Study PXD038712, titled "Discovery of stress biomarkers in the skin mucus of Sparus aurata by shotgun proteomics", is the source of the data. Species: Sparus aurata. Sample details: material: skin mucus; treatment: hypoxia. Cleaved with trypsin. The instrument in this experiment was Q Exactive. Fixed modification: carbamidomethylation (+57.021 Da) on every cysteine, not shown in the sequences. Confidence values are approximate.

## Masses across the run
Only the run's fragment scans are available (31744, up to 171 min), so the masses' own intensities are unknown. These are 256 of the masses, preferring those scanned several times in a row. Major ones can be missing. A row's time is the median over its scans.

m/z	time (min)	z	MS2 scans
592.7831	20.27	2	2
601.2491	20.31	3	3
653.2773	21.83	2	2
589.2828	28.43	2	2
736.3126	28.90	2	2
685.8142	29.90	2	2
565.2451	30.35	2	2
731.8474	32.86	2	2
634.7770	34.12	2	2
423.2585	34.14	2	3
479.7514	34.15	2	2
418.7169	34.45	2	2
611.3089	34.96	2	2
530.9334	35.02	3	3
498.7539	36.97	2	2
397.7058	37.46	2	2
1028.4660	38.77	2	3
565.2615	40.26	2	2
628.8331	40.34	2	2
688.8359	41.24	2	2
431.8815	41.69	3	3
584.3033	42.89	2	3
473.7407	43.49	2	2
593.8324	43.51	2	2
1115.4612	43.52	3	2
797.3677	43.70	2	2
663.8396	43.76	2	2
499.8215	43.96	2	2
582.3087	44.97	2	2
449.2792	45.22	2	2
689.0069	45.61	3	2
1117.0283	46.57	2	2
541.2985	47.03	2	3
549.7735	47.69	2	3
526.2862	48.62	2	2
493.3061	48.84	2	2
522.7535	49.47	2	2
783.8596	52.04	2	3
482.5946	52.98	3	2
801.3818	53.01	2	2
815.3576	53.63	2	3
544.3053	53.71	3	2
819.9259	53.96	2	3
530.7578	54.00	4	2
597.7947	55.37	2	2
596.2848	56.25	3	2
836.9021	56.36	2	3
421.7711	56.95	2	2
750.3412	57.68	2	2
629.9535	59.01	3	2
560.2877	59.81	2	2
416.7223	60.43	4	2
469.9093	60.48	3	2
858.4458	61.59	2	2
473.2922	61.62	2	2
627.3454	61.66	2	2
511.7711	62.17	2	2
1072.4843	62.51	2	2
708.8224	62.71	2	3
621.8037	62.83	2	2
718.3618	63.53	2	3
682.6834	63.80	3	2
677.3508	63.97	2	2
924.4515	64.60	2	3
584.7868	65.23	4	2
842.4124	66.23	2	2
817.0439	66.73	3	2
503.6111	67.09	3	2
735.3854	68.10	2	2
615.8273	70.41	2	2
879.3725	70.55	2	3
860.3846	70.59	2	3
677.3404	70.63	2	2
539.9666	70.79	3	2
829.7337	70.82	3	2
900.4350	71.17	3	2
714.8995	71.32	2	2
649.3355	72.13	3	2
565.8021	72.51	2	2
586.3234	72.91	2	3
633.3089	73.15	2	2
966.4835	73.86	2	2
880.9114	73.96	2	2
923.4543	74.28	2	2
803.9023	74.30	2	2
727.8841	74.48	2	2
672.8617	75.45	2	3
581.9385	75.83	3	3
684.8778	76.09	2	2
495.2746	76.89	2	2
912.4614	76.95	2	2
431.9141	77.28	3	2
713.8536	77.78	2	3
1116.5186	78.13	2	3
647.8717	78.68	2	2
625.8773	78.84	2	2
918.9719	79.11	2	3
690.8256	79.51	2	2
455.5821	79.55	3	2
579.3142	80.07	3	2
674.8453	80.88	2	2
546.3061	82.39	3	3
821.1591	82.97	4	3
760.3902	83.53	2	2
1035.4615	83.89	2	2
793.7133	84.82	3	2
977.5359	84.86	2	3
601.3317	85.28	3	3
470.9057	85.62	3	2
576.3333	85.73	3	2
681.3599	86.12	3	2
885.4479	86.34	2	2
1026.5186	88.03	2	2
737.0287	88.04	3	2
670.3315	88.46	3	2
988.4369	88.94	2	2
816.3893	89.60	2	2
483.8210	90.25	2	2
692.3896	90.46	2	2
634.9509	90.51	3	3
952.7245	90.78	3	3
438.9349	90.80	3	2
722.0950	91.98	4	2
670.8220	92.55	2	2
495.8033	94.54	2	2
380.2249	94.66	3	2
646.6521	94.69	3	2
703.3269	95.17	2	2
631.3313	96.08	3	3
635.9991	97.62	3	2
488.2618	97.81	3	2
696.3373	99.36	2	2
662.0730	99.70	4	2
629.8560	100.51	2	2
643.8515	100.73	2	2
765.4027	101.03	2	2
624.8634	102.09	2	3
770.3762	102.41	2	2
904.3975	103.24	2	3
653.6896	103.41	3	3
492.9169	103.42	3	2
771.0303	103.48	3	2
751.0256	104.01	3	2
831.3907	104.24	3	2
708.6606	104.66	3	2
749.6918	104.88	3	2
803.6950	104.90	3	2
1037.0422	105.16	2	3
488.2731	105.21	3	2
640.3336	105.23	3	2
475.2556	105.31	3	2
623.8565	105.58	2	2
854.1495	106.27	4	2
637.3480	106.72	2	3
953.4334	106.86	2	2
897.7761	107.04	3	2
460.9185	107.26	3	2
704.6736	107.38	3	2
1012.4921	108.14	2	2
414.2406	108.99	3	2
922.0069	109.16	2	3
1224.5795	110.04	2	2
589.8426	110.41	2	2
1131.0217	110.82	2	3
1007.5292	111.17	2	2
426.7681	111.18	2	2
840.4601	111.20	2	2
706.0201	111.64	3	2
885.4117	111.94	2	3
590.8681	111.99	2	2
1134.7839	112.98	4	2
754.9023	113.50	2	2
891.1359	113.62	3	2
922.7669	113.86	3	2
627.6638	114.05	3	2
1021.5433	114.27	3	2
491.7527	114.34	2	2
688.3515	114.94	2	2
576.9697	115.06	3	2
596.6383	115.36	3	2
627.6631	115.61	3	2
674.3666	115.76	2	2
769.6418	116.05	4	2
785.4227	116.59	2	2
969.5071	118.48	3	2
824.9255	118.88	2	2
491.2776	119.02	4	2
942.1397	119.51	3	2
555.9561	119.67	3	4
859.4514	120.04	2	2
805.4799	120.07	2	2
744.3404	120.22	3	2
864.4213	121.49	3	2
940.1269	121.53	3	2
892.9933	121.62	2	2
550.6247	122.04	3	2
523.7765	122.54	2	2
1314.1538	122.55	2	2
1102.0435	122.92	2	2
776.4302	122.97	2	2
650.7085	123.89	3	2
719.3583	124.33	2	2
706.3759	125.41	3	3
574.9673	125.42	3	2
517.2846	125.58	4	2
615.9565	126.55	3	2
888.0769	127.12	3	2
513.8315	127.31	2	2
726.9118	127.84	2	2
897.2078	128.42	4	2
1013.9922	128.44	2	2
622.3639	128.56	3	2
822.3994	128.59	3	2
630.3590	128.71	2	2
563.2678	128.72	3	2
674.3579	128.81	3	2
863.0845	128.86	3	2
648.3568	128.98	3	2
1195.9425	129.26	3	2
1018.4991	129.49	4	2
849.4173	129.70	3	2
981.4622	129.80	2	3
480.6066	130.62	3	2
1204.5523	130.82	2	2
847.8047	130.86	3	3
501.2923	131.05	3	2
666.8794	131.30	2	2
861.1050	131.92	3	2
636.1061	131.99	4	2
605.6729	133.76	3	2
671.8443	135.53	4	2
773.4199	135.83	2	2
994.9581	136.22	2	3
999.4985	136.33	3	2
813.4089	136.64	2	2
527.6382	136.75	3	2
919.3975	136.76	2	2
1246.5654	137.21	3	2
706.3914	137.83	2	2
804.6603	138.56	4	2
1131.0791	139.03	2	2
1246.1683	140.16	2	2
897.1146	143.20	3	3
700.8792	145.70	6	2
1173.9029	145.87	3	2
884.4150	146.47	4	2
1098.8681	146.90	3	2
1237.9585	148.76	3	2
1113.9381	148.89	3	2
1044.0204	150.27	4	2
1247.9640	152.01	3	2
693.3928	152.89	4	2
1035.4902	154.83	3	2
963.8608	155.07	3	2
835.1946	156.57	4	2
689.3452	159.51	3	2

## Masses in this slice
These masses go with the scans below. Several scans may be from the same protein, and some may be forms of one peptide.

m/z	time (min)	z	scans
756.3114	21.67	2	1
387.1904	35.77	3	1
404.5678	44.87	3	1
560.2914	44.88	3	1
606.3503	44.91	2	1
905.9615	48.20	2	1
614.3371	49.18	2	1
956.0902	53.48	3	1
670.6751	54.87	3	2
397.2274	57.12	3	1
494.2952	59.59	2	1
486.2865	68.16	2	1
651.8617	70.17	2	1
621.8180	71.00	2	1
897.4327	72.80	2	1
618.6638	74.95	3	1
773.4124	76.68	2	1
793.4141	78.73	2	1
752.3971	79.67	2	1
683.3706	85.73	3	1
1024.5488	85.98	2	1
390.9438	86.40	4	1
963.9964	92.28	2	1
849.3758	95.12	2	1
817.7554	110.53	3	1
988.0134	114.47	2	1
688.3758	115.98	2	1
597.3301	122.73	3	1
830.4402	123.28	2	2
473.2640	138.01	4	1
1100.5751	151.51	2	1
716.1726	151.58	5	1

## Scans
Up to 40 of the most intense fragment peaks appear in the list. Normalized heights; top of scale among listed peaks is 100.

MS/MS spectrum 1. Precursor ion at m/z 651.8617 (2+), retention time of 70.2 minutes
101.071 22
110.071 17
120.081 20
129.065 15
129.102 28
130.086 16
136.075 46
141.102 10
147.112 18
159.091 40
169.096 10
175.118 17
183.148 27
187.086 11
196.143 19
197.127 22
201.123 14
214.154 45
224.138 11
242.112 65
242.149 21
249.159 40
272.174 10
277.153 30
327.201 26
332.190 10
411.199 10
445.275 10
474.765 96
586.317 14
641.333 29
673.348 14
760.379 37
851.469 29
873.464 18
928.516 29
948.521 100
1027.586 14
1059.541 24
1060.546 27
Peptide: SGPLPPLPGQSPR
Confidence in the match: 0.99
Source protein: WASP actin nucleation promoting factor (WAS, A0A671WDW1)
Matched peaks:
101.071 22 Q immonium
110.071 17 ?
120.081 20 ?
129.065 15 ?
129.102 28 ?
130.086 16 ?
136.075 46 ?
141.102 10 ?
147.112 18 ?
159.091 40 ?
169.096 10 ?
175.118 17 y1
183.148 27 ?
187.086 11 ?
196.143 19 ?
197.127 22 ?
201.123 14 ?
214.154 45 ?
224.138 11 ?
242.112 65 b3
242.149 21 ?
249.159 40 ?
272.174 10 y2
277.153 30 ?
327.201 26 ?
332.190 10 ?
411.199 10 ?
445.275 10 ?
474.765 96 y9++
586.317 14 ?
641.333 29 y6
673.348 14 ?
760.379 37 ?
851.469 29 y8
873.464 18 ?
928.516 29 ?
948.521 100 y9
1027.586 14 ?
1059.541 24 ?
1060.546 27 ?

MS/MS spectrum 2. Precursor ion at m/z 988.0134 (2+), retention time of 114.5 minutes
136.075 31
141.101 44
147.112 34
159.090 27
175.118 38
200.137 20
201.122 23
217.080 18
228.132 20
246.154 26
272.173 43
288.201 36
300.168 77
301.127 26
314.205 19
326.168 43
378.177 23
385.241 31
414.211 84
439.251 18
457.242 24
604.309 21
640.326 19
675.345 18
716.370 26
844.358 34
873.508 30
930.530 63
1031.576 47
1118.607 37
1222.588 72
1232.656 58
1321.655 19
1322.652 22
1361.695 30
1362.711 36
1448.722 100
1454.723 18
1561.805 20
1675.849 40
Peptide: IWNLSENSTGGSTQLVLR
Confidence in the match: 0.99
Source protein: a variant or close relative of TBL1X/Y related 1 (tbl1xr1a, A0A671UYE8)
Matched peaks:
136.075 31 ?
141.101 44 ?
147.112 34 ?
159.090 27 W immonium
175.118 38 y1
200.137 20 internal NL-CO
201.122 23 internal LS
217.080 18 internal SE
228.132 20 internal NL
246.154 26 ?
272.173 43 a2
288.201 36 y2
300.168 77 b2
301.127 26 internal WN
314.205 19 ?
326.168 43 ?
378.177 23 ?
385.241 31 ?
414.211 84 b3
439.251 18 ?
457.242 24 ?
604.309 21 ?
640.326 19 ?
675.345 18 ?
716.370 26 ?
844.358 34 ?
873.508 30 y8
930.530 63 y9
1031.576 47 y10
1118.607 37 y11
1222.588 72 ?
1232.656 58 y12
1321.655 19 ?
1322.652 22 ?
1361.695 30 y13
1362.711 36 ?
1448.722 100 y14
1454.723 18 ?
1561.805 20 y15
1675.849 40 y16

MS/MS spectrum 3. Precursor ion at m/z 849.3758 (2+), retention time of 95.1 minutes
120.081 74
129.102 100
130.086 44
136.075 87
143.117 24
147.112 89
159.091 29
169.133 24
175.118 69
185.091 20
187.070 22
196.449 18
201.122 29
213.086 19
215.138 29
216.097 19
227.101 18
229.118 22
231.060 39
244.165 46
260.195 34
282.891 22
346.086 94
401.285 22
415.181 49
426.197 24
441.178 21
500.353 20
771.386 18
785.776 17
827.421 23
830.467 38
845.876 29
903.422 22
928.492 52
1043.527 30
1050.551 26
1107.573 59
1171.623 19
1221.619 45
Peptide: DDDMNGGYSQDVLLR
Confidence in the match: 0.99
Source protein: DnaJ homolog subfamily C member 17 (DNAJC17, A0A671XEH5)
Matched peaks:
120.081 74 ?
129.102 100 ?
130.086 44 ?
136.075 87 Y immonium
143.117 24 ?
147.112 89 ?
159.091 29 ?
169.133 24 ?
175.118 69 y1
185.091 20 ?
187.070 22 ?
196.449 18 ?
201.122 29 ?
213.086 19 ?
215.138 29 ?
216.097 19 ?
227.101 18 ?
229.118 22 ?
231.060 39 b2
244.165 46 ?
260.195 34 ?
282.891 22 ?
346.086 94 b3
401.285 22 y3
415.181 49 ?
426.197 24 ?
441.178 21 ?
500.353 20 y4
771.386 18 ?
785.776 17 ?
827.421 23 ?
830.467 38 y7
845.876 29 ?
903.422 22 ?
928.492 52 ?
1043.527 30 ?
1050.551 26 y9
1107.573 59 y10
1171.623 19 ?
1221.619 45 y11

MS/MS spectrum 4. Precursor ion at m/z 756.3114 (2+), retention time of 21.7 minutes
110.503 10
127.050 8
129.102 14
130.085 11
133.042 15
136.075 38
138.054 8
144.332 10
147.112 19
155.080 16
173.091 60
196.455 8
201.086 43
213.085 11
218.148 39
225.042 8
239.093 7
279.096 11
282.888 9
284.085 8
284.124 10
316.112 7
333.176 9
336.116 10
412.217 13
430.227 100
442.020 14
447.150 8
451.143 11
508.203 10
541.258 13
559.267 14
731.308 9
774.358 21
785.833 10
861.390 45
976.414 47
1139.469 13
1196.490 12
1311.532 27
Peptide: EADKTDSEMGDGEK
Confidence in the match: 0.90
Source protein: SWI/SNF related BAF chromatin remodeling complex subunit C2 (SMARCC2, A0A671TG97)
Matched peaks:
110.503 10 ?
127.050 8 ?
129.102 14 y1-H2O
130.085 11 y1-NH3
133.042 15 ?
136.075 38 ?
138.054 8 ?
144.332 10 ?
147.112 19 y1
155.080 16 ?
173.091 60 a2
196.455 8 ?
201.086 43 b2
213.085 11 ?
218.148 39 ?
225.042 8 ?
239.093 7 ?
279.096 11 ?
282.888 9 ?
284.085 8 ?
284.124 10 ?
316.112 7 b3
333.176 9 y3
336.116 10 ?
412.217 13 ?
430.227 100 ?
442.020 14 ?
447.150 8 ?
451.143 11 ?
508.203 10 ?
541.258 13 ?
559.267 14 ?
731.308 9 ?
774.358 21 ?
785.833 10 ?
861.390 45 ?
976.414 47 ?
1139.469 13 ?
1196.490 12 ?
1311.532 27 y12

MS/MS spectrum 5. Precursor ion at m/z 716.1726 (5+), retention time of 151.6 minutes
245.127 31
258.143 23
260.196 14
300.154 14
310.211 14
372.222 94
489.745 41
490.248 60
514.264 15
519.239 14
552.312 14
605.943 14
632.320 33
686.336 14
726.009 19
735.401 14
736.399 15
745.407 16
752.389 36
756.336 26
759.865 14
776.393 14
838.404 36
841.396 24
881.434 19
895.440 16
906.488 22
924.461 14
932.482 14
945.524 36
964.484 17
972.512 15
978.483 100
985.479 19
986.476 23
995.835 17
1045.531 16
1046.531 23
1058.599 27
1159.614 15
Peptide: VMTIFPHTAGNNHTLLSFDHGDIISLLIQDEK
Confidence in the match: 0.60
Source protein: BAR/IMD domain-containing adapter protein 2-like 1 (BAIAP2L1, A0A671W163), if the peptide is right
Matched peaks:
245.127 31 ?
258.143 23 y2-H2O
260.196 14 ?
300.154 14 ?
310.211 14 ?
372.222 94 ?
489.745 41 ?
490.248 60 ?
514.264 15 ?
519.239 14 y4
552.312 14 ?
605.943 14 ?
632.320 33 y5
686.336 14 ?
726.009 19 ?
735.401 14 ?
736.399 15 ?
745.407 16 y6
752.389 36 ?
756.336 26 ?
759.865 14 ?
776.393 14 ?
838.404 36 ?
841.396 24 ?
881.434 19 ?
895.440 16 ?
906.488 22 ?
924.461 14 ?
932.482 14 ?
945.524 36 y8
964.484 17 ?
972.512 15 ?
978.483 100 ?
985.479 19 ?
986.476 23 ?
995.835 17 y27+++
1045.531 16 ?
1046.531 23 ?
1058.599 27 y9
1159.614 15 ?

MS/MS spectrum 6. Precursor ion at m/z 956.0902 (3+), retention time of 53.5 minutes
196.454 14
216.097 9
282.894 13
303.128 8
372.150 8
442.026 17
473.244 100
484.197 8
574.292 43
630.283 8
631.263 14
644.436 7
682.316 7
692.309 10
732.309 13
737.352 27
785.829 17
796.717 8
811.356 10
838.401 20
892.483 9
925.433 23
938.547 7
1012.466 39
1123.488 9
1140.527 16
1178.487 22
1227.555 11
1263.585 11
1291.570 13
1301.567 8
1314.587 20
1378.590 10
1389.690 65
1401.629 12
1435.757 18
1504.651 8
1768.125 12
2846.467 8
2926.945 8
Peptide: TNMHFTSGSTGGLSSSSSQSSTYTPSNR
Confidence in the match: 0.99
Source protein: E3 ubiquitin-protein ligase KCMF1 (KCMF1, A0A671ULB7)
Matched peaks:
196.454 14 ?
216.097 9 b2
282.894 13 ?
303.128 8 internal SSQ
372.150 8 ?
442.026 17 ?
473.244 100 y4
484.197 8 b4
574.292 43 y5
630.283 8 ?
631.263 14 b5
644.436 7 ?
682.316 7 ?
692.309 10 y13-H2O++
732.309 13 b6
737.352 27 y6
785.829 17 ?
796.717 8 ?
811.356 10 ?
838.401 20 y7
892.483 9 ?
925.433 23 y8
938.547 7 ?
1012.466 39 y9
1123.488 9 y10-NH3
1140.527 16 y10
1178.487 22 b12
1227.555 11 y11
1263.585 11 ?
1291.570 13 b13
1301.567 8 ?
1314.587 20 y12
1378.590 10 b14
1389.690 65 ?
1401.629 12 y13
1435.757 18 ?
1504.651 8 ?
1768.125 12 ?
2846.467 8 ?
2926.945 8 ?

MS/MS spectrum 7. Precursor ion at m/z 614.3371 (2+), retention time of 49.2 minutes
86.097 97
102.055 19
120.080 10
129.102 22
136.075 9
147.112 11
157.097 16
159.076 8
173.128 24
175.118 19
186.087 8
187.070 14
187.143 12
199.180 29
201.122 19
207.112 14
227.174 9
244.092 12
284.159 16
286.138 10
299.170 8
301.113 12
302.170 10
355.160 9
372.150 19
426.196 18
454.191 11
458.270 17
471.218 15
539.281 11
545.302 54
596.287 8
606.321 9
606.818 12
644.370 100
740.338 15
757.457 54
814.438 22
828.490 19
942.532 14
Peptide: VGENAIVSPVSR
Confidence in the match: 0.99
Source protein: BAR/IMD domain-containing adapter protein 2-like 1 (BAIAP2L1, A0A671W163)
Matched peaks:
86.097 97 L/I immonium
102.055 19 E immonium
120.080 10 ?
129.102 22 a2
136.075 9 ?
147.112 11 ?
157.097 16 b2
159.076 8 internal GE-CO
173.128 24 ?
175.118 19 y1
186.087 8 internal NA
187.070 14 internal GE
187.143 12 ?
199.180 29 ?
201.122 19 ?
207.112 14 ?
227.174 9 ?
244.092 12 internal EN
284.159 16 internal VSP
286.138 10 b3
299.170 8 internal NAI
301.113 12 internal GEN
302.170 10 ?
355.160 9 ?
372.150 19 internal GENA
426.196 18 ?
454.191 11 b5-NH3
458.270 17 y4
471.218 15 b5
539.281 11 ?
545.302 54 y5
596.287 8 ?
606.321 9 ?
606.818 12 ?
644.370 100 y6
740.338 15 ?
757.457 54 y7
814.438 22 ?
828.490 19 y8
942.532 14 y9

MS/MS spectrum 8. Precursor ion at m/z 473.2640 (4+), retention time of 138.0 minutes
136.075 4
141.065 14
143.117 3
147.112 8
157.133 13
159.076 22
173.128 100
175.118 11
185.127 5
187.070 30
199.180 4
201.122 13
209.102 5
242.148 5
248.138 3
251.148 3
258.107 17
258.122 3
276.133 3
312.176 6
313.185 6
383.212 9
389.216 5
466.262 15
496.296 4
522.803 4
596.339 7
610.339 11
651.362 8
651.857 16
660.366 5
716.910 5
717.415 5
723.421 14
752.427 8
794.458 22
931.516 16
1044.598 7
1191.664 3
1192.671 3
Peptide: SIGEAIQFLHAINIAHR
Confidence in the match: 0.99
Source protein: non-specific serine/threonine protein kinase (MAPKAPK2, A0A671UNR9)
Matched peaks:
136.075 4 ?
141.065 14 ?
143.117 3 ?
147.112 8 ?
157.133 13 internal AI-CO
159.076 22 internal GE-CO
173.128 100 a2
175.118 11 y1
185.127 5 internal AI
187.070 30 internal GE
199.180 4 ?
201.122 13 b2
209.102 5 internal HA
242.148 5 internal IQ
248.138 3 internal QF-CO
251.148 3 internal LH
258.107 17 internal GEA
258.122 3 ?
276.133 3 internal QF
312.176 6 y2
313.185 6 internal AIQ
383.212 9 y3
389.216 5 y7-NH3++
466.262 15 y8++
496.296 4 y4
522.803 4 y9++
596.339 7 y10++
610.339 11 y5
651.362 8 ?
651.857 16 y11-NH3++
660.366 5 y11++
716.910 5 y12++
717.415 5 y12++ M+1
723.421 14 y6
752.427 8 y13++
794.458 22 y7
931.516 16 y8
1044.598 7 y9
1191.664 3 y10
1192.671 3 y10 M+1

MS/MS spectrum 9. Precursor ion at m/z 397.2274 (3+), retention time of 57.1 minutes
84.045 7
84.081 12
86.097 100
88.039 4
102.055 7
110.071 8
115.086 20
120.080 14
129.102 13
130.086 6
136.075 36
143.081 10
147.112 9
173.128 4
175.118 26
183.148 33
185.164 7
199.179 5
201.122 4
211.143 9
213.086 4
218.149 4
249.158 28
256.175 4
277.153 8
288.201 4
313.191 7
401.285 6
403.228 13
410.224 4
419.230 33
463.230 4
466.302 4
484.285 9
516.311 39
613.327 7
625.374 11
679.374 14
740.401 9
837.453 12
Peptide: AAPLPDSHLLR
Confidence in the match: 0.99
Source protein: Interleukin 16 (IL16, A0A671TQB0)
Matched peaks:
84.045 7 ?
84.081 12 ?
86.097 100 L/I immonium
88.039 4 D immonium
102.055 7 ?
110.071 8 H immonium
115.086 20 a2
120.080 14 ?
129.102 13 ?
130.086 6 ?
136.075 36 ?
143.081 10 b2
147.112 9 ?
173.128 4 ?
175.118 26 y1
183.148 33 internal PL-CO
185.164 7 ?
199.179 5 ?
201.122 4 ?
211.143 9 internal PL
213.086 4 internal PD
218.149 4 ?
249.158 28 ?
256.175 4 ?
277.153 8 ?
288.201 4 y2
313.191 7 y5++
401.285 6 y3
403.228 13 ?
410.224 4 y7-H2O++
419.230 33 y7++
463.230 4 ?
466.302 4 ?
484.285 9 ?
516.311 39 ?
613.327 7 ?
625.374 11 y5
679.374 14 ?
740.401 9 y6
837.453 12 y7

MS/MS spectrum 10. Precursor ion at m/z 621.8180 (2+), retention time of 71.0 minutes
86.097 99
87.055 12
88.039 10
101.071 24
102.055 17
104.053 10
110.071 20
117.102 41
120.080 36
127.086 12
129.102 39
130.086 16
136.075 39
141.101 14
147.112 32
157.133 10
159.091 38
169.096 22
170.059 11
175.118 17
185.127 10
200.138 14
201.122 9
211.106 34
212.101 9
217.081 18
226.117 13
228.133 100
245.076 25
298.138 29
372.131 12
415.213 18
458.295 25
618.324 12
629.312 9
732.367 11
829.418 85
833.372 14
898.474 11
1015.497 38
Peptide: VQWPNCPTLK
Confidence in the match: 0.99
Source protein: Cathepsin B (CTSB, A0A671UWB0)
Matched peaks:
86.097 99 L/I immonium
87.055 12 N immonium
88.039 10 ?
101.071 24 Q immonium
102.055 17 ?
104.053 10 ?
110.071 20 ?
117.102 41 ?
120.080 36 ?
127.086 12 ?
129.102 39 y1-H2O
130.086 16 y1-NH3
136.075 39 ?
141.101 14 ?
147.112 32 y1
157.133 10 ?
159.091 38 W immonium
169.096 22 ?
170.059 11 ?
175.118 17 ?
185.127 10 ?
200.138 14 a2
201.122 9 ?
211.106 34 b2-NH3
212.101 9 internal PN
217.081 18 ?
226.117 13 ?
228.133 100 b2
245.076 25 ?
298.138 29 ?
372.131 12 internal PNC
415.213 18 y7++
458.295 25 y4
618.324 12 y5
629.312 9 ?
732.367 11 y6
829.418 85 y7
833.372 14 ?
898.474 11 ?
1015.497 38 y8

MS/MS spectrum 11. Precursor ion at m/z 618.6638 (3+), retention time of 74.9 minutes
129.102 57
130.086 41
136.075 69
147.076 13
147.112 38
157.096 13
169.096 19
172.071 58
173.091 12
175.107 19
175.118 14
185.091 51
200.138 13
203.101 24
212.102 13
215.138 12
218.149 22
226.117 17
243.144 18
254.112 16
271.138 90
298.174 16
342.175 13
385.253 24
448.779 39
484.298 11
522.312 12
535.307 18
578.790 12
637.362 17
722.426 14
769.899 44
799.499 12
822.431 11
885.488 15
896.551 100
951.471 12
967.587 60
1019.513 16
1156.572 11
Peptide: TTLPALTHAQMEQTIAK
Confidence in the match: 0.90
Source protein: TBC1 domain family member 4 (TBC1D4, A0A671UY36)
Matched peaks:
129.102 57 y1-H2O
130.086 41 y1-NH3
136.075 69 ?
147.076 13 ?
147.112 38 y1
157.096 13 ?
169.096 19 ?
172.071 58 ?
173.091 12 ?
175.107 19 a2
175.118 14 ?
185.091 51 b2-H2O
200.138 13 y2-H2O
203.101 24 b2
212.102 13 ?
215.138 12 ?
218.149 22 y2
226.117 17 ?
243.144 18 ?
254.112 16 ?
271.138 90 ?
298.174 16 b3-H2O
342.175 13 ?
385.253 24 ?
448.779 39 ?
484.298 11 ?
522.312 12 ?
535.307 18 ?
578.790 12 y10++
637.362 17 ?
722.426 14 ?
769.899 44 y14++
799.499 12 ?
822.431 11 ?
885.488 15 ?
896.551 100 ?
951.471 12 ?
967.587 60 ?
1019.513 16 y9
1156.572 11 y10

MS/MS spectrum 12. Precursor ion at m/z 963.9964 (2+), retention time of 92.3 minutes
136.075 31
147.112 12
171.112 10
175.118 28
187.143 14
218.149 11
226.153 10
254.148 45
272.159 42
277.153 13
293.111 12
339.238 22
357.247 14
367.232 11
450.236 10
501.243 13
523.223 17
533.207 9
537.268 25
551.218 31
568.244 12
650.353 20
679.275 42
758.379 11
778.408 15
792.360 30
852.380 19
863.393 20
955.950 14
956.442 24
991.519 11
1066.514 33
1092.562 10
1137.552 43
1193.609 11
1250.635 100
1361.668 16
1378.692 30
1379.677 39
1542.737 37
Peptide: IGTIYEGTTNVQLSTMAK
Confidence in the match: 0.99
Source protein: Short/branched chain specific acyl-CoA dehydrogenase, mitochondrial (ACADSB, A0A671Y0M4)
Matched peaks:
136.075 31 Y immonium
147.112 12 y1
171.112 10 b2
175.118 28 ?
187.143 14 ?
218.149 11 y2
226.153 10 ?
254.148 45 b3-H2O
272.159 42 b3
277.153 13 internal IY
293.111 12 internal YE
339.238 22 ?
357.247 14 ?
367.232 11 b4-H2O
450.236 10 y4
501.243 13 ?
523.223 17 ?
533.207 9 ?
537.268 25 y5
551.218 31 ?
568.244 12 ?
650.353 20 y6
679.275 42 ?
758.379 11 ?
778.408 15 y7
792.360 30 ?
852.380 19 ?
863.393 20 ?
955.950 14 ?
956.442 24 ?
991.519 11 y9
1066.514 33 ?
1092.562 10 y10
1137.552 43 ?
1193.609 11 y11
1250.635 100 y12
1361.668 16 y13-H2O
1378.692 30 ?
1379.677 39 y13
1542.737 37 y14

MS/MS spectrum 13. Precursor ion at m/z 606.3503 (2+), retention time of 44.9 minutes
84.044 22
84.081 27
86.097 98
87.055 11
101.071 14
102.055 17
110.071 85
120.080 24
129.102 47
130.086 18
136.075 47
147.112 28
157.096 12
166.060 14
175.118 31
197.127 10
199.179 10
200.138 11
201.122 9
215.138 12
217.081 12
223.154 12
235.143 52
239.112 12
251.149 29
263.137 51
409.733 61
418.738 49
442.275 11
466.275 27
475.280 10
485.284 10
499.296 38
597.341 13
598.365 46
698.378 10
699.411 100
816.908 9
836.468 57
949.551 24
Peptide: YVIHTVGPVAR
Confidence in the match: 0.99
Source protein: Mono-ADP ribosylhydrolase 2 (macrod2, A0A671YPJ0)
Matched peaks:
84.044 22 ?
84.081 27 ?
86.097 98 L/I immonium
87.055 11 ?
101.071 14 ?
102.055 17 ?
110.071 85 H immonium
120.080 24 ?
129.102 47 internal VG-CO
130.086 18 ?
136.075 47 Y immonium
147.112 28 ?
157.096 12 internal VG
166.060 14 ?
175.118 31 y1
197.127 10 internal PV
199.179 10 ?
200.138 11 ?
201.122 9 internal TV
215.138 12 ?
217.081 12 ?
223.154 12 internal IH-CO
235.143 52 a2
239.112 12 internal HT
251.149 29 internal IH
263.137 51 b2
409.733 61 y8-H2O++
418.738 49 y8++
442.275 11 y4
466.275 27 y9-H2O++
475.280 10 y9++
485.284 10 ?
499.296 38 y5
597.341 13 parent-H2O++
598.365 46 y6
698.378 10 ?
699.411 100 y7
816.908 9 ?
836.468 57 y8
949.551 24 y9

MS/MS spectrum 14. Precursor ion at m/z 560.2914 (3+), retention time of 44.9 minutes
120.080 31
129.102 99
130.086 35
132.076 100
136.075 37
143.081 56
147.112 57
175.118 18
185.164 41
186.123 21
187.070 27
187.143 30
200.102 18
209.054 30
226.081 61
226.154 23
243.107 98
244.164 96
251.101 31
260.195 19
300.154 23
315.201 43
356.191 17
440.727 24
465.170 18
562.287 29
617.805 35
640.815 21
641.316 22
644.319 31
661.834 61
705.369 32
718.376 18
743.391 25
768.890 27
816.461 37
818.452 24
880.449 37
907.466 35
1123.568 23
Peptide: AAAGKPHDDPSMLQLK
Confidence in the match: 0.90
Source protein: Talin 1 (TLN1, A0A671YKN7)
Matched peaks:
120.080 31 ?
129.102 99 y1-H2O
130.086 35 y1-NH3
132.076 100 ?
136.075 37 ?
143.081 56 b2
147.112 57 y1
175.118 18 ?
185.164 41 ?
186.123 21 a3
187.070 27 ?
187.143 30 ?
200.102 18 ?
209.054 30 ?
226.081 61 ?
226.154 23 ?
243.107 98 ?
244.164 96 ?
251.101 31 ?
260.195 19 y2
300.154 23 ?
315.201 43 ?
356.191 17 ?
440.727 24 ?
465.170 18 ?
562.287 29 ?
617.805 35 ?
640.815 21 y11++
641.316 22 y11++ M+1
644.319 31 ?
661.834 61 ?
705.369 32 ?
718.376 18 ?
743.391 25 ?
768.890 27 y14++
816.461 37 y7
818.452 24 ?
880.449 37 ?
907.466 35 ?
1123.568 23 ?
Likely also present: NQIAQSGVHVDVDAPK, 3+, precursor 559.96. Ions: 243.107 = b2, 244.164 = y2, 315.201 = y3, 356.191 = b3, 644.319 = y6, 743.391 = y7, 880.449 = y8, 1123.568 = y11

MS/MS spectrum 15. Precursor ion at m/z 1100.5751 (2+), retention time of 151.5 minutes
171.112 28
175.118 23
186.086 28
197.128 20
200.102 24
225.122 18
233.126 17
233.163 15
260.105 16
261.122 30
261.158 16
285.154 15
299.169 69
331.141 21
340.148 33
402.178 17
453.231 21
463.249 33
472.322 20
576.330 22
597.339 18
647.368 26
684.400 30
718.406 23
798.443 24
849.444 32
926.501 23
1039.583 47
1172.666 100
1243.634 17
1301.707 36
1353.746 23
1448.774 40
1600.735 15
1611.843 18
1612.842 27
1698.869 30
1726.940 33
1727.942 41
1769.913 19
Peptide: VAQMASYFEPLIMAAIGTASK via the M+1 peak
Confidence in the match: 0.90
Source protein: Talin 1 (TLN1, A0A671YKN7)
Matched peaks:
171.112 28 b2
175.118 23 ?
186.086 28 ?
197.128 20 ?
200.102 24 internal AQ
225.122 18 ?
233.126 17 ?
233.163 15 ?
260.105 16 internal QM
261.122 30 ?
261.158 16 ?
285.154 15 ?
299.169 69 b3
331.141 21 internal AQM
340.148 33 ?
402.178 17 internal AQMA
453.231 21 ?
463.249 33 y5
472.322 20 ?
576.330 22 y6
597.339 18 internal PLIMAA
647.368 26 y7
684.400 30 ?
718.406 23 y8
798.443 24 ?
849.444 32 y9
926.501 23 ?
1039.583 47 ?
1172.666 100 y12
1243.634 17 ?
1301.707 36 y13
1353.746 23 ?
1448.774 40 y14
1600.735 15 ?
1611.843 18 y15
1612.842 27 y15 M+1
1698.869 30 y16
1726.940 33 ?
1727.942 41 ?
1769.913 19 y17

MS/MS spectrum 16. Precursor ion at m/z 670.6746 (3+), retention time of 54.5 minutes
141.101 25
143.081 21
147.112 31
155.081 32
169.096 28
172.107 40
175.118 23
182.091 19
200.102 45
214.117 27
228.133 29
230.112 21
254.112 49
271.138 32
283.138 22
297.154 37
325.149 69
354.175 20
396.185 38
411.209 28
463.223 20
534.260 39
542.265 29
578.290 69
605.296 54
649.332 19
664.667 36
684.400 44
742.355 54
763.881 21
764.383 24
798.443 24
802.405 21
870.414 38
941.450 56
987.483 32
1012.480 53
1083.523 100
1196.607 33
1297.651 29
Peptide: QAAAAATQTIAAAQHAASSNR
Confidence in the match: 0.99
Source protein: Talin 1 (TLN1, A0A671YKN7)
Matched peaks:
141.101 25 ?
143.081 21 internal AA
147.112 31 ?
155.081 32 ?
169.096 28 ?
172.107 40 a2
175.118 23 y1
182.091 19 b2-H2O
200.102 45 b2
214.117 27 internal AAA
228.133 29 ?
230.112 21 internal TQ
254.112 49 b3-NH3
271.138 32 b3
283.138 22 ?
297.154 37 ?
325.149 69 b4-NH3
354.175 20 ?
396.185 38 b5-NH3
411.209 28 ?
463.223 20 y4
534.260 39 y5
542.265 29 y11++
578.290 69 ?
605.296 54 y6
649.332 19 y13++
664.667 36 parent-H2O+++
684.400 44 ?
742.355 54 y7
763.881 21 y15++
764.383 24 y15++ M+1
798.443 24 ?
802.405 21 ?
870.414 38 y8
941.450 56 y9
987.483 32 ?
1012.480 53 y10
1083.523 100 y11
1196.607 33 y12
1297.651 29 y13

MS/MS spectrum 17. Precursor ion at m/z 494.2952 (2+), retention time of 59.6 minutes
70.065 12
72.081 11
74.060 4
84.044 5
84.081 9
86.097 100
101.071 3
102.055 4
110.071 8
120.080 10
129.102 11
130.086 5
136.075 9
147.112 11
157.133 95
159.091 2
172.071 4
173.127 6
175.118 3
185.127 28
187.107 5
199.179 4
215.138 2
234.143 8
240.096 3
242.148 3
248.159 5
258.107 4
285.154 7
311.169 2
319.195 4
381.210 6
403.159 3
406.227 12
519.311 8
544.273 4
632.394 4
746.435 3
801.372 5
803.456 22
Peptide: ALGNLISATK
Confidence in the match: 0.99
Source protein: Talin 1 (TLN1, A0A671YKN7)
Matched peaks:
70.065 12 ?
72.081 11 ?
74.060 4 T immonium
84.044 5 ?
84.081 9 K-NH3 immonium
86.097 100 L/I immonium
101.071 3 ?
102.055 4 ?
110.071 8 ?
120.080 10 ?
129.102 11 y1-H2O
130.086 5 y1-NH3
136.075 9 ?
147.112 11 y1
157.133 95 a2
159.091 2 ?
172.071 4 internal GN
173.127 6 ?
175.118 3 ?
185.127 28 b2
187.107 5 ?
199.179 4 ?
215.138 2 ?
234.143 8 ?
240.096 3 ?
242.148 3 b3
248.159 5 y2
258.107 4 ?
285.154 7 internal LGN
311.169 2 ?
319.195 4 y3
381.210 6 ?
403.159 3 ?
406.227 12 y4
519.311 8 y5
544.273 4 ?
632.394 4 y6
746.435 3 y7
801.372 5 ?
803.456 22 y8

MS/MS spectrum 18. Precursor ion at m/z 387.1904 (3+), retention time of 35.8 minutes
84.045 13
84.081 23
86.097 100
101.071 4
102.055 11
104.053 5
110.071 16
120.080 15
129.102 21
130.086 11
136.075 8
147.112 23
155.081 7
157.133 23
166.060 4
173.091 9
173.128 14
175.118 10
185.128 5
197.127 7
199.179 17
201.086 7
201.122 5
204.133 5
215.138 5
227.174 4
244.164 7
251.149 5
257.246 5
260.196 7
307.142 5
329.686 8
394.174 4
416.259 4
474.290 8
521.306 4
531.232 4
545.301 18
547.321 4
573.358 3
Peptide: AIAEMLHSCK
Confidence in the match: 0.99
Source protein: Talin 1 (TLN1, A0A671YKN7)
Matched peaks:
84.045 13 E-H2O immonium
84.081 23 K-NH3 immonium
86.097 100 L/I immonium
101.071 4 ?
102.055 11 E immonium
104.053 5 M immonium
110.071 16 H immonium
120.080 15 ?
129.102 21 y1-H2O
130.086 11 y1-NH3
136.075 8 ?
147.112 23 y1
155.081 7 ?
157.133 23 a2
166.060 4 ?
173.091 9 internal AE-CO
173.128 14 ?
175.118 10 ?
185.128 5 b2
197.127 7 ?
199.179 17 ?
201.086 7 internal AE
201.122 5 ?
204.133 5 ?
215.138 5 ?
227.174 4 ?
244.164 7 ?
251.149 5 internal LH
257.246 5 ?
260.196 7 ?
307.142 5 y2
329.686 8 ?
394.174 4 y3
416.259 4 ?
474.290 8 ?
521.306 4 ?
531.232 4 y4
545.301 18 ?
547.321 4 ?
573.358 3 ?

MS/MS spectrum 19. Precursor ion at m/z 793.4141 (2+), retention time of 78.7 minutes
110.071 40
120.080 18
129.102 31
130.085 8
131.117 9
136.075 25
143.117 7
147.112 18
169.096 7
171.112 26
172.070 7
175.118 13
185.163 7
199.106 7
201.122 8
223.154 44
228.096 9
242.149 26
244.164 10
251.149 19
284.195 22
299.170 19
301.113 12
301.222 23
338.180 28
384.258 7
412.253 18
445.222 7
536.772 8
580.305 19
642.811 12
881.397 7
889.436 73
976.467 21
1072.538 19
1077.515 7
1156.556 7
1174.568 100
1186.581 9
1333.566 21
Peptide: LGLQPTSPPDASQFK
Confidence in the match: 0.99
Source protein: Hexosyltransferase (LOC115566602, A0A671TG02)
Matched peaks:
110.071 40 ?
120.080 18 F immonium
129.102 31 y1-H2O
130.085 8 y1-NH3
131.117 9 ?
136.075 25 ?
143.117 7 a2
147.112 18 y1
169.096 7 ?
171.112 26 b2
172.070 7 ?
175.118 13 ?
185.163 7 ?
199.106 7 internal PT
201.122 8 ?
223.154 44 ?
228.096 9 ?
242.149 26 internal LQ
244.164 10 ?
251.149 19 ?
284.195 22 b3
299.170 19 internal GLQ
301.113 12 ?
301.222 23 ?
338.180 28 ?
384.258 7 a4
412.253 18 b4
445.222 7 y8++
536.772 8 ?
580.305 19 y5
642.811 12 y12-H2O++
881.397 7 ?
889.436 73 y8
976.467 21 y9
1072.538 19 ?
1077.515 7 y10
1156.556 7 y11-H2O
1174.568 100 y11
1186.581 9 ?
1333.566 21 ?

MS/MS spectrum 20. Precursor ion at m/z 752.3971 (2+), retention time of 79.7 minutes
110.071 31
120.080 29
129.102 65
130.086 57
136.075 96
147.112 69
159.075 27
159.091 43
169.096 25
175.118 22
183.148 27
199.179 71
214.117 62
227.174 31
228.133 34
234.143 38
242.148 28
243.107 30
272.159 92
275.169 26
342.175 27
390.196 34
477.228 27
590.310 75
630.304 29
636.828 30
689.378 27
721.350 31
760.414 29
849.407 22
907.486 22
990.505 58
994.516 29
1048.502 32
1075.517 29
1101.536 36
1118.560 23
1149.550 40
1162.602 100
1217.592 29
Peptide: LLQTAQQMLQDSK
Confidence in the match: 0.99
Source protein: protein kinase C (PKN1, A0A671YE33)
Matched peaks:
110.071 31 ?
120.080 29 ?
129.102 65 y1-H2O
130.086 57 y1-NH3
136.075 96 ?
147.112 69 y1
159.075 27 ?
159.091 43 ?
169.096 25 ?
175.118 22 ?
183.148 27 ?
199.179 71 a2
214.117 62 ?
227.174 31 b2
228.133 34 ?
234.143 38 y2
242.148 28 ?
243.107 30 ?
272.159 92 ?
275.169 26 ?
342.175 27 ?
390.196 34 ?
477.228 27 y4
590.310 75 y5
630.304 29 y11-H2O++
636.828 30 ?
689.378 27 ?
721.350 31 y6
760.414 29 ?
849.407 22 y7
907.486 22 ?
990.505 58 ?
994.516 29 ?
1048.502 32 y9
1075.517 29 ?
1101.536 36 ?
1118.560 23 ?
1149.550 40 y10
1162.602 100 ?
1217.592 29 ?

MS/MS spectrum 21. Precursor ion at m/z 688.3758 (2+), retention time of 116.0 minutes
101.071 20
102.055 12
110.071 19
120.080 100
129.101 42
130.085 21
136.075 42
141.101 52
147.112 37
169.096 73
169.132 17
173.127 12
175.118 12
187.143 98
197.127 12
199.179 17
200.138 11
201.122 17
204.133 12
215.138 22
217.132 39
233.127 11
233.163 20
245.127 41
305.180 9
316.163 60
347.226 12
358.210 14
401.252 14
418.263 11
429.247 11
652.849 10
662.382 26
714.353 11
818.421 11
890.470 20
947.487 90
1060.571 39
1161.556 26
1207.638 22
Peptide: APFLGGGNPFATVK
Confidence in the match: 0.90
Source protein: BAR/IMD domain-containing adapter protein 2-like 1 (BAIAP2L1, A0A671W163)
Matched peaks:
101.071 20 ?
102.055 12 ?
110.071 19 ?
120.080 100 F immonium
129.101 42 y1-H2O
130.085 21 y1-NH3
136.075 42 ?
141.101 52 a2
147.112 37 y1
169.096 73 b2
169.132 17 ?
173.127 12 internal TV-CO
175.118 12 ?
187.143 98 ?
197.127 12 ?
199.179 17 ?
200.138 11 ?
201.122 17 internal TV
204.133 12 ?
215.138 22 ?
217.132 39 internal PF-CO
233.127 11 ?
233.163 20 ?
245.127 41 internal PF
305.180 9 ?
316.163 60 b3
347.226 12 y3
358.210 14 internal PFL
401.252 14 a4
418.263 11 y4
429.247 11 b4
652.849 10 y13++
662.382 26 y6
714.353 11 b8
818.421 11 ?
890.470 20 y9
947.487 90 y10
1060.571 39 y11
1161.556 26 ?
1207.638 22 y12

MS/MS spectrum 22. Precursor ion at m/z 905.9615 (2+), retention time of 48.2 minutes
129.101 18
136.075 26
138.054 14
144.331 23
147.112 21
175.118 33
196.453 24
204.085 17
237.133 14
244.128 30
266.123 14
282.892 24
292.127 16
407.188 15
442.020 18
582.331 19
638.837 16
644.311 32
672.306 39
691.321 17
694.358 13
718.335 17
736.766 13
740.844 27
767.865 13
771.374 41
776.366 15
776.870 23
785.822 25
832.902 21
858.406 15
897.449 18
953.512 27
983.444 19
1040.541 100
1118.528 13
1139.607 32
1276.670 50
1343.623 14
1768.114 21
Peptide: SGVYQHVSGSQVGGHAIK
Confidence in the match: 0.99
Source protein: Cathepsin B (CTSB, A0A671UWB0)
Matched peaks:
129.101 18 y1-H2O
136.075 26 Y immonium
138.054 14 ?
144.331 23 ?
147.112 21 y1
175.118 33 ?
196.453 24 ?
204.085 17 ?
237.133 14 internal HV
244.128 30 b3
266.123 14 internal QH
282.892 24 ?
292.127 16 internal YQ
407.188 15 b4
442.020 18 ?
582.331 19 y6
638.837 16 y13++
644.311 32 a6
672.306 39 b6
691.321 17 ?
694.358 13 y14-NH3++
718.335 17 ?
736.766 13 ?
740.844 27 b15++
767.865 13 ?
771.374 41 b7
776.366 15 b16++
776.870 23 b16++ M+1
785.822 25 ?
832.902 21 b17++
858.406 15 b8
897.449 18 parent-NH3++
953.512 27 y10
983.444 19 ?
1040.541 100 y11
1118.528 13 ?
1139.607 32 y12
1276.670 50 y13
1343.623 14 b14
1768.114 21 ?

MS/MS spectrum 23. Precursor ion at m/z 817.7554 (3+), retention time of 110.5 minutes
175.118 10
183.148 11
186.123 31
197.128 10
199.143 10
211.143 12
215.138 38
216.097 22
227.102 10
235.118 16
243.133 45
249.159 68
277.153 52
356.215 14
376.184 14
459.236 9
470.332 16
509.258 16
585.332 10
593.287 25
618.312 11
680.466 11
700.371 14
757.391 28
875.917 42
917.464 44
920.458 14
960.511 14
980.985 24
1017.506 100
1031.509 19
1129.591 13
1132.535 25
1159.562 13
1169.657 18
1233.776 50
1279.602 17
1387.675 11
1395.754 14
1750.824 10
Peptide: YLLTPLPHELDQNPNITESTR
Confidence in the match: 0.90
Source protein: Chloride intracellular channel protein 2 (CLIC3, A0A671W8S0)
Matched peaks:
175.118 10 y1
183.148 11 ?
186.123 31 ?
197.128 10 ?
199.143 10 ?
211.143 12 ?
215.138 38 ?
216.097 22 ?
227.102 10 ?
235.118 16 ?
243.133 45 ?
249.159 68 a2
277.153 52 b2
356.215 14 ?
376.184 14 ?
459.236 9 y8++
470.332 16 ?
509.258 16 ?
585.332 10 ?
593.287 25 y5
618.312 11 ?
680.466 11 ?
700.371 14 ?
757.391 28 ?
875.917 42 y15++
917.464 44 y8
920.458 14 ?
960.511 14 ?
980.985 24 y17++
1017.506 100 ?
1031.509 19 y9
1129.591 13 ?
1132.535 25 ?
1159.562 13 y10
1169.657 18 ?
1233.776 50 ?
1279.602 17 ?
1387.675 11 y12
1395.754 14 ?
1750.824 10 y15

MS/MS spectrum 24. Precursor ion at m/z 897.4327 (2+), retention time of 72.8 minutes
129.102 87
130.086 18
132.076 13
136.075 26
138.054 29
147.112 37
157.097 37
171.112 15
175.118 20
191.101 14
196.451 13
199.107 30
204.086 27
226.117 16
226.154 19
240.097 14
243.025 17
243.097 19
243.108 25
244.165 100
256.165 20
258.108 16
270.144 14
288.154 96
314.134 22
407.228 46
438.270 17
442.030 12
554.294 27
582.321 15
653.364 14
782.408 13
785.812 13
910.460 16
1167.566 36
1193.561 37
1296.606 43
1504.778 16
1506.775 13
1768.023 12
Peptide: GVVNQEEQQEVFYPK
Confidence in the match: 0.90
Source protein: KH and NYN domain containing (khnyn, A0A671VTX3)
Matched peaks:
129.102 87 a2
130.086 18 y1-NH3
132.076 13 ?
136.075 26 Y immonium
138.054 29 ?
147.112 37 y1
157.097 37 b2
171.112 15 ?
175.118 20 ?
191.101 14 ?
196.451 13 ?
199.107 30 ?
204.086 27 ?
226.117 16 ?
226.154 19 y2-H2O
240.097 14 internal QE-H2O
243.025 17 ?
243.097 19 ?
243.108 25 internal NQ
244.165 100 y2
256.165 20 b3
258.108 16 internal QE
270.144 14 ?
288.154 96 ?
314.134 22 ?
407.228 46 y3
438.270 17 ?
442.030 12 ?
554.294 27 y4
582.321 15 ?
653.364 14 y5
782.408 13 y6
785.812 13 ?
910.460 16 y7
1167.566 36 y9
1193.561 37 ?
1296.606 43 y10
1504.778 16 ?
1506.775 13 ?
1768.023 12 ?

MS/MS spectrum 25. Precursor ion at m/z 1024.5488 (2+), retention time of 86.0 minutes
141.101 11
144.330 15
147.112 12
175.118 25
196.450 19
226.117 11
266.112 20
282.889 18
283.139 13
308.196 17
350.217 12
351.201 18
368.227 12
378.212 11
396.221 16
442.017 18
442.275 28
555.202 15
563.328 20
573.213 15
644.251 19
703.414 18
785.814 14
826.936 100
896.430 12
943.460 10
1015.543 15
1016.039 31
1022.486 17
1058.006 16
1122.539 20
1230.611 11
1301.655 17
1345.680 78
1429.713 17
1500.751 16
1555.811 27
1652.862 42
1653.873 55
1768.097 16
Peptide: QGPLPPLPGSGQSAPTPPPPR
Confidence in the match: 0.90
Source protein: WASP actin nucleation promoting factor (WAS, A0A671WDW1)
Matched peaks:
141.101 11 ?
144.330 15 ?
147.112 12 ?
175.118 25 y1
196.450 19 ?
226.117 11 ?
266.112 20 b3-NH3
282.889 18 ?
283.139 13 b3
308.196 17 internal PLP
350.217 12 ?
351.201 18 ?
368.227 12 a4
378.212 11 b4-H2O
396.221 16 b4
442.017 18 ?
442.275 28 ?
555.202 15 ?
563.328 20 y5
573.213 15 ?
644.251 19 ?
703.414 18 b7
785.814 14 ?
826.936 100 y17++
896.430 12 ?
943.460 10 ?
1015.543 15 parent-H2O++
1016.039 31 parent-NH3++
1022.486 17 ?
1058.006 16 ?
1122.539 20 ?
1230.611 11 y13-H2O
1301.655 17 ?
1345.680 78 y14
1429.713 17 ?
1500.751 16 ?
1555.811 27 y16
1652.862 42 y17
1653.873 55 y17 M+1
1768.097 16 ?

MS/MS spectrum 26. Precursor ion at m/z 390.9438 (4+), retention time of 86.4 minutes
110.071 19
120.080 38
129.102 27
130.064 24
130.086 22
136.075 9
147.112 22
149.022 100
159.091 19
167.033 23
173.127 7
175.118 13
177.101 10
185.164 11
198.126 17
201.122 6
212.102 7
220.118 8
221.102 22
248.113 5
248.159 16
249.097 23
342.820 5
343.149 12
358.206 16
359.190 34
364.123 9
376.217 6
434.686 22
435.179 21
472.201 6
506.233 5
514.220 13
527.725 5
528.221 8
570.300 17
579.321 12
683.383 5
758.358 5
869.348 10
Peptide: unassigned

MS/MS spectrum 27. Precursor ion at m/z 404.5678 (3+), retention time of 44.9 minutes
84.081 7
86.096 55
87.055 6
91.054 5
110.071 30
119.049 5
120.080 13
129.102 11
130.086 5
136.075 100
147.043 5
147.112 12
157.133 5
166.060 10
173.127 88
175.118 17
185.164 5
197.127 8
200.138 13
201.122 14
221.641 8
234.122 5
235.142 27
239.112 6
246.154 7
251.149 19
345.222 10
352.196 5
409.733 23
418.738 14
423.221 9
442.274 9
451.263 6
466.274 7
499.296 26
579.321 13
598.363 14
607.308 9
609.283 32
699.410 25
Same neutral mass as scan 13, in a different charge state and at about the same time. Recurring here: scan 13's y1, y4, y5, y6, y7 and y8++.
Peptide: YVIHTVGPVAR
Confidence in the match: 0.99
Source protein: Mono-ADP ribosylhydrolase 2 (macrod2, A0A671YPJ0)
Matched peaks:
84.081 7 ?
86.096 55 L/I immonium
87.055 6 ?
91.054 5 ?
110.071 30 H immonium
119.049 5 ?
120.080 13 ?
129.102 11 ?
130.086 5 ?
136.075 100 Y immonium
147.043 5 ?
147.112 12 ?
157.133 5 ?
166.060 10 ?
173.127 88 internal TV-CO
175.118 17 y1
185.164 5 ?
197.127 8 internal PV
200.138 13 ?
201.122 14 internal TV
221.641 8 y4++
234.122 5 ?
235.142 27 a2
239.112 6 internal HT
246.154 7 y2
251.149 19 internal IH
345.222 10 y3
352.196 5 internal IHT
409.733 23 y8-H2O++
418.738 14 y8++
423.221 9 ?
442.274 9 y4
451.263 6 internal VIHT
466.274 7 y9-H2O++
499.296 26 y5
579.321 13 ?
598.363 14 y6
607.308 9 ?
609.283 32 ?
699.410 25 y7

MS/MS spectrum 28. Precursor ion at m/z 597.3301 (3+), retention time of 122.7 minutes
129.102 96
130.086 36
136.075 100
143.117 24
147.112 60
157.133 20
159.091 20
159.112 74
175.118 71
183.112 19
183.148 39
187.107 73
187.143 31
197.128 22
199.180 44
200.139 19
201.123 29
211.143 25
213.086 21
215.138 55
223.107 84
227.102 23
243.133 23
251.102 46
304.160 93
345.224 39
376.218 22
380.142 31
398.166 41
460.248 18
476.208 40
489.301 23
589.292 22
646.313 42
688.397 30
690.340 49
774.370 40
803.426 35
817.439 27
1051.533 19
Peptide: SVIPLTQSFEAQLTQK
Confidence in the match: 0.90
Source protein: Apolipoprotein A-IV (LOC115578371, A0A671Z2I7)
Matched peaks:
129.102 96 y1-H2O
130.086 36 y1-NH3
136.075 100 ?
143.117 24 ?
147.112 60 y1
157.133 20 ?
159.091 20 ?
159.112 74 a2
175.118 71 ?
183.112 19 ?
183.148 39 ?
187.107 73 b2
187.143 31 ?
197.128 22 ?
199.180 44 ?
200.139 19 ?
201.123 29 ?
211.143 25 ?
213.086 21 ?
215.138 55 ?
223.107 84 ?
227.102 23 ?
243.133 23 ?
251.102 46 ?
304.160 93 ?
345.224 39 ?
376.218 22 y3
380.142 31 ?
398.166 41 ?
460.248 18 ?
476.208 40 ?
489.301 23 y4
589.292 22 ?
646.313 42 ?
688.397 30 y6
690.340 49 ?
774.370 40 ?
803.426 35 ?
817.439 27 y7
1051.533 19 y9

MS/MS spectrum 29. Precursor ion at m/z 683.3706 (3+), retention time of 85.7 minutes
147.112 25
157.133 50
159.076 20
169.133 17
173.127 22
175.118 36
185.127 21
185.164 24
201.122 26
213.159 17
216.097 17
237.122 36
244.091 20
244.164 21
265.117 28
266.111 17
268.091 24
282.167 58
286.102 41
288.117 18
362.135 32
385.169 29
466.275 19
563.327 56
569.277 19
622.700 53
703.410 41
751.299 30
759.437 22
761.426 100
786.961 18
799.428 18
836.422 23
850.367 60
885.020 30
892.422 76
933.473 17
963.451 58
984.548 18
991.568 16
Same neutral mass as scan 25, in a different charge state and at about the same time. Recurring here: that scan's b7, y1 and y5.
Peptide: QGPLPPLPGSGQSAPTPPPPR
Confidence in the match: 0.90
Source protein: WASP actin nucleation promoting factor (WAS, A0A671WDW1)
Matched peaks:
147.112 25 ?
157.133 50 ?
159.076 20 ?
169.133 17 ?
173.127 22 ?
175.118 36 y1
185.127 21 ?
185.164 24 ?
201.122 26 ?
213.159 17 ?
216.097 17 ?
237.122 36 ?
244.091 20 ?
244.164 21 ?
265.117 28 ?
266.111 17 b3-NH3
268.091 24 ?
282.167 58 y5++
286.102 41 ?
288.117 18 ?
362.135 32 ?
385.169 29 ?
466.275 19 y4
563.327 56 y5
569.277 19 ?
622.700 53 ?
703.410 41 b7
751.299 30 ?
759.437 22 ?
761.426 100 y7
786.961 18 ?
799.428 18 ?
836.422 23 ?
850.367 60 ?
885.020 30 ?
892.422 76 ?
933.473 17 ?
963.451 58 ?
984.548 18 ?
991.568 16 ?

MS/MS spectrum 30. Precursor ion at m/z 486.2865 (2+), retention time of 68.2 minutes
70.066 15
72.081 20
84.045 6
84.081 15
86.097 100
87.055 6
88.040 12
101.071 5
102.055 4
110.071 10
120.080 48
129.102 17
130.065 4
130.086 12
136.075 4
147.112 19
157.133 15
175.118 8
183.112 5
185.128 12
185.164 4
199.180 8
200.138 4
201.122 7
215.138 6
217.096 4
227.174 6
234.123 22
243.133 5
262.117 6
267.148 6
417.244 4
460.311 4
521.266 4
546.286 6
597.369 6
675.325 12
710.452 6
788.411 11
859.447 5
Peptide: NFLHTLVK
Confidence in the match: 0.99
Source protein: Chloride intracellular channel protein 2 (CLIC3, A0A671W8S0)
Matched peaks:
70.066 15 ?
72.081 20 V immonium
84.045 6 ?
84.081 15 K-NH3 immonium
86.097 100 L/I immonium
87.055 6 a1
88.040 12 ?
101.071 5 ?
102.055 4 ?
110.071 10 H immonium
120.080 48 F immonium
129.102 17 y1-H2O
130.065 4 ?
130.086 12 y1-NH3
136.075 4 ?
147.112 19 y1
157.133 15 ?
175.118 8 ?
183.112 5 ?
185.128 12 ?
185.164 4 ?
199.180 8 ?
200.138 4 ?
201.122 7 ?
215.138 6 internal TL
217.096 4 ?
227.174 6 ?
234.123 22 a2
243.133 5 ?
262.117 6 b2
267.148 6 ?
417.244 4 ?
460.311 4 y4
521.266 4 ?
546.286 6 ?
597.369 6 y5
675.325 12 ?
710.452 6 y6
788.411 11 ?
859.447 5 ?

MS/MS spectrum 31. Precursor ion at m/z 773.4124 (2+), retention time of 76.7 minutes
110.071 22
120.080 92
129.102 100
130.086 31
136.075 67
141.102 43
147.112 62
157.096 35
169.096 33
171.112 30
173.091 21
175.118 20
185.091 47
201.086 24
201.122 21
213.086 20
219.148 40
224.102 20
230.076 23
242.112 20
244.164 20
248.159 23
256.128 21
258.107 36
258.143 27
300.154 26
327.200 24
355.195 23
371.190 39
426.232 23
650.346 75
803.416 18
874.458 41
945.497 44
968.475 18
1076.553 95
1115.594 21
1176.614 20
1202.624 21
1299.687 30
Peptide: VFPSGLAAQEGTIQK
Confidence in the match: 0.90
Source protein: Interleukin 16 (IL16, A0A671TQB0)
Matched peaks:
110.071 22 ?
120.080 92 F immonium
129.102 100 y1-H2O
130.086 31 y1-NH3
136.075 67 ?
141.102 43 ?
147.112 62 y1
157.096 35 ?
169.096 33 ?
171.112 30 ?
173.091 21 ?
175.118 20 ?
185.091 47 ?
201.086 24 ?
201.122 21 ?
213.086 20 ?
219.148 40 a2
224.102 20 internal PSG-H2O
230.076 23 ?
242.112 20 internal PSG
244.164 20 ?
248.159 23 ?
256.128 21 ?
258.107 36 ?
258.143 27 y2-NH3
300.154 26 ?
327.200 24 ?
355.195 23 internal PSGL
371.190 39 ?
426.232 23 internal PSGLA
650.346 75 y13++
803.416 18 y7
874.458 41 y8
945.497 44 y9
968.475 18 ?
1076.553 95 ?
1115.594 21 y11
1176.614 20 ?
1202.624 21 y12
1299.687 30 y13

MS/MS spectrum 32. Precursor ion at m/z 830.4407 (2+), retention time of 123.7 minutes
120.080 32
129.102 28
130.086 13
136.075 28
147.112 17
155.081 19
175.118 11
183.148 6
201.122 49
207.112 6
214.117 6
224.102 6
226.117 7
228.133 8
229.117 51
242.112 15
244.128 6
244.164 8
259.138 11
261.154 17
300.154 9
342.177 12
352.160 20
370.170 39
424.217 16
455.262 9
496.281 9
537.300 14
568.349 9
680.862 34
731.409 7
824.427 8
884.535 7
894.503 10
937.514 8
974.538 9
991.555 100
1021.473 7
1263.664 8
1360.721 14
Peptide: DLAPGSQPPFLLYNK
Confidence in the match: 0.99
Source protein: Chloride intracellular channel protein 2 (CLIC3, A0A671W8S0)
Matched peaks:
120.080 32 F immonium
129.102 28 y1-H2O
130.086 13 y1-NH3
136.075 28 Y immonium
147.112 17 y1
155.081 19 internal PG
175.118 11 ?
183.148 6 ?
201.122 49 a2
207.112 6 ?
214.117 6 ?
224.102 6 internal PGS-H2O
226.117 7 internal QP
228.133 8 ?
229.117 51 b2
242.112 15 internal PGS
244.128 6 y2-NH3
244.164 8 ?
259.138 11 ?
261.154 17 y2
300.154 9 b3
342.177 12 internal PPF
352.160 20 ?
370.170 39 internal PGSQ
424.217 16 y3
455.262 9 internal PPFL
496.281 9 y8++
537.300 14 y4
568.349 9 internal PPFLL
680.862 34 y12++
731.409 7 internal PPFLLY
824.427 8 ?
884.535 7 ?
894.503 10 y7
937.514 8 ?
974.538 9 y8-NH3
991.555 100 y8
1021.473 7 ?
1263.664 8 y11
1360.721 14 y12

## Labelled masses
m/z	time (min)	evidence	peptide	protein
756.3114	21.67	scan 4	EADKTDSEMGDGEK	SMARCC2
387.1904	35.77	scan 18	AIAEMLHSCK	TLN1
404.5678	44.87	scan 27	YVIHTVGPVAR	macrod2
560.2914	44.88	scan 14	AAAGKPHDDPSMLQLK	TLN1
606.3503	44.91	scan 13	YVIHTVGPVAR	macrod2
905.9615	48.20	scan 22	SGVYQHVSGSQVGGHAIK	CTSB
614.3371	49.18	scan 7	VGENAIVSPVSR	BAIAP2L1
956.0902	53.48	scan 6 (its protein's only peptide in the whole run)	TNMHFTSGSTGGLSSSSSQSSTYTPSNR	KCMF1 (rests on one peptide)
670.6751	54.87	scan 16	QAAAAATQTIAAAQHAASSNR	TLN1
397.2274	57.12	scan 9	AAPLPDSHLLR	IL16
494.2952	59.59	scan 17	ALGNLISATK	TLN1
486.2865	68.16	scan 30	NFLHTLVK	CLIC3
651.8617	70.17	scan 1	SGPLPPLPGQSPR	WAS
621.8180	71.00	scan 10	VQWPNCPTLK	CTSB
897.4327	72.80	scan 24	GVVNQEEQQEVFYPK	khnyn
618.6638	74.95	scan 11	TTLPALTHAQMEQTIAK	TBC1D4
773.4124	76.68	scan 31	VFPSGLAAQEGTIQK	IL16
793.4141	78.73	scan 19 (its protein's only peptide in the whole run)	LGLQPTSPPDASQFK	Hexosyltransferase (A0A671TG02) (rests on one peptide)
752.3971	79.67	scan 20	LLQTAQQMLQDSK	PKN1
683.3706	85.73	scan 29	QGPLPPLPGSGQSAPTPPPPR	WAS
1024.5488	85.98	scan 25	QGPLPPLPGSGQSAPTPPPPR	WAS
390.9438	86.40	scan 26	unknown	-
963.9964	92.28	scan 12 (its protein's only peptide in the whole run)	IGTIYEGTTNVQLSTMAK	ACADSB (rests on one peptide)
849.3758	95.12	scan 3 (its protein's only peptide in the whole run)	DDDMNGGYSQDVLLR	DNAJC17 (rests on one peptide)
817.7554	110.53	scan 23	YLLTPLPHELDQNPNITESTR	CLIC3
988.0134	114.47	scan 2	IWNLSENSTGGSTQLVLR	a variant or close relative of tbl1xr1a
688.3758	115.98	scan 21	APFLGGGNPFATVK	BAIAP2L1
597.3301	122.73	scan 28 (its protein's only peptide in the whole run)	SVIPLTQSFEAQLTQK	Apolipoprotein A-IV (A0A671Z2I7) (rests on one peptide)
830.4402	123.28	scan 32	DLAPGSQPPFLLYNK	CLIC3
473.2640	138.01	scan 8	SIGEAIQFLHAINIAHR	MAPKAPK2
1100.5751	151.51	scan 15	VAQMASYFEPLIMAAIGTASK via the M+1 peak	TLN1
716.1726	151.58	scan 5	VMTIFPHTAGNNHTLLSFDHGDIISLLIQDEK (uncertain)	BAIAP2L1, if the peptide is right

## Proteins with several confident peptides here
- Scans 1, 25 and 29: 2 peptides of WASP actin nucleation promoting factor (WAS, A0A671WDW1). These scans cover residues 307-327 and 330-342 of its 552 residues.
- Scans 7 and 21: 2 peptides of BAR/IMD domain-containing adapter protein 2-like 1 (BAIAP2L1, A0A671W163). These scans cover residues 58-69 and 449-462 of its 476 residues. Scan 5 may belong here too.
- Scans 9 and 31: 2 peptides of Interleukin 16 (IL16, A0A671TQB0). These scans cover residues 1249-1259 and 1419-1433 of its 1590 residues.
- Scans 10 and 22: 2 peptides of Cathepsin B (CTSB, A0A671UWB0). These scans cover residues 87-96 and 263-280 of its 330 residues.
- Scans 14, 15, 16, 17 and 18: 5 peptides of Talin 1 (TLN1, A0A671YKN7). These scans cover residues 923-943, 1703-1723, 2061-2086 and 2182-2191 of its 2514 residues.
- Scans 23, 30 and 32: 3 peptides of Chloride intracellular channel protein 2 (CLIC3, A0A671W8S0). These scans cover residues 56-70, 131-138 and 142-162 of its 243 residues.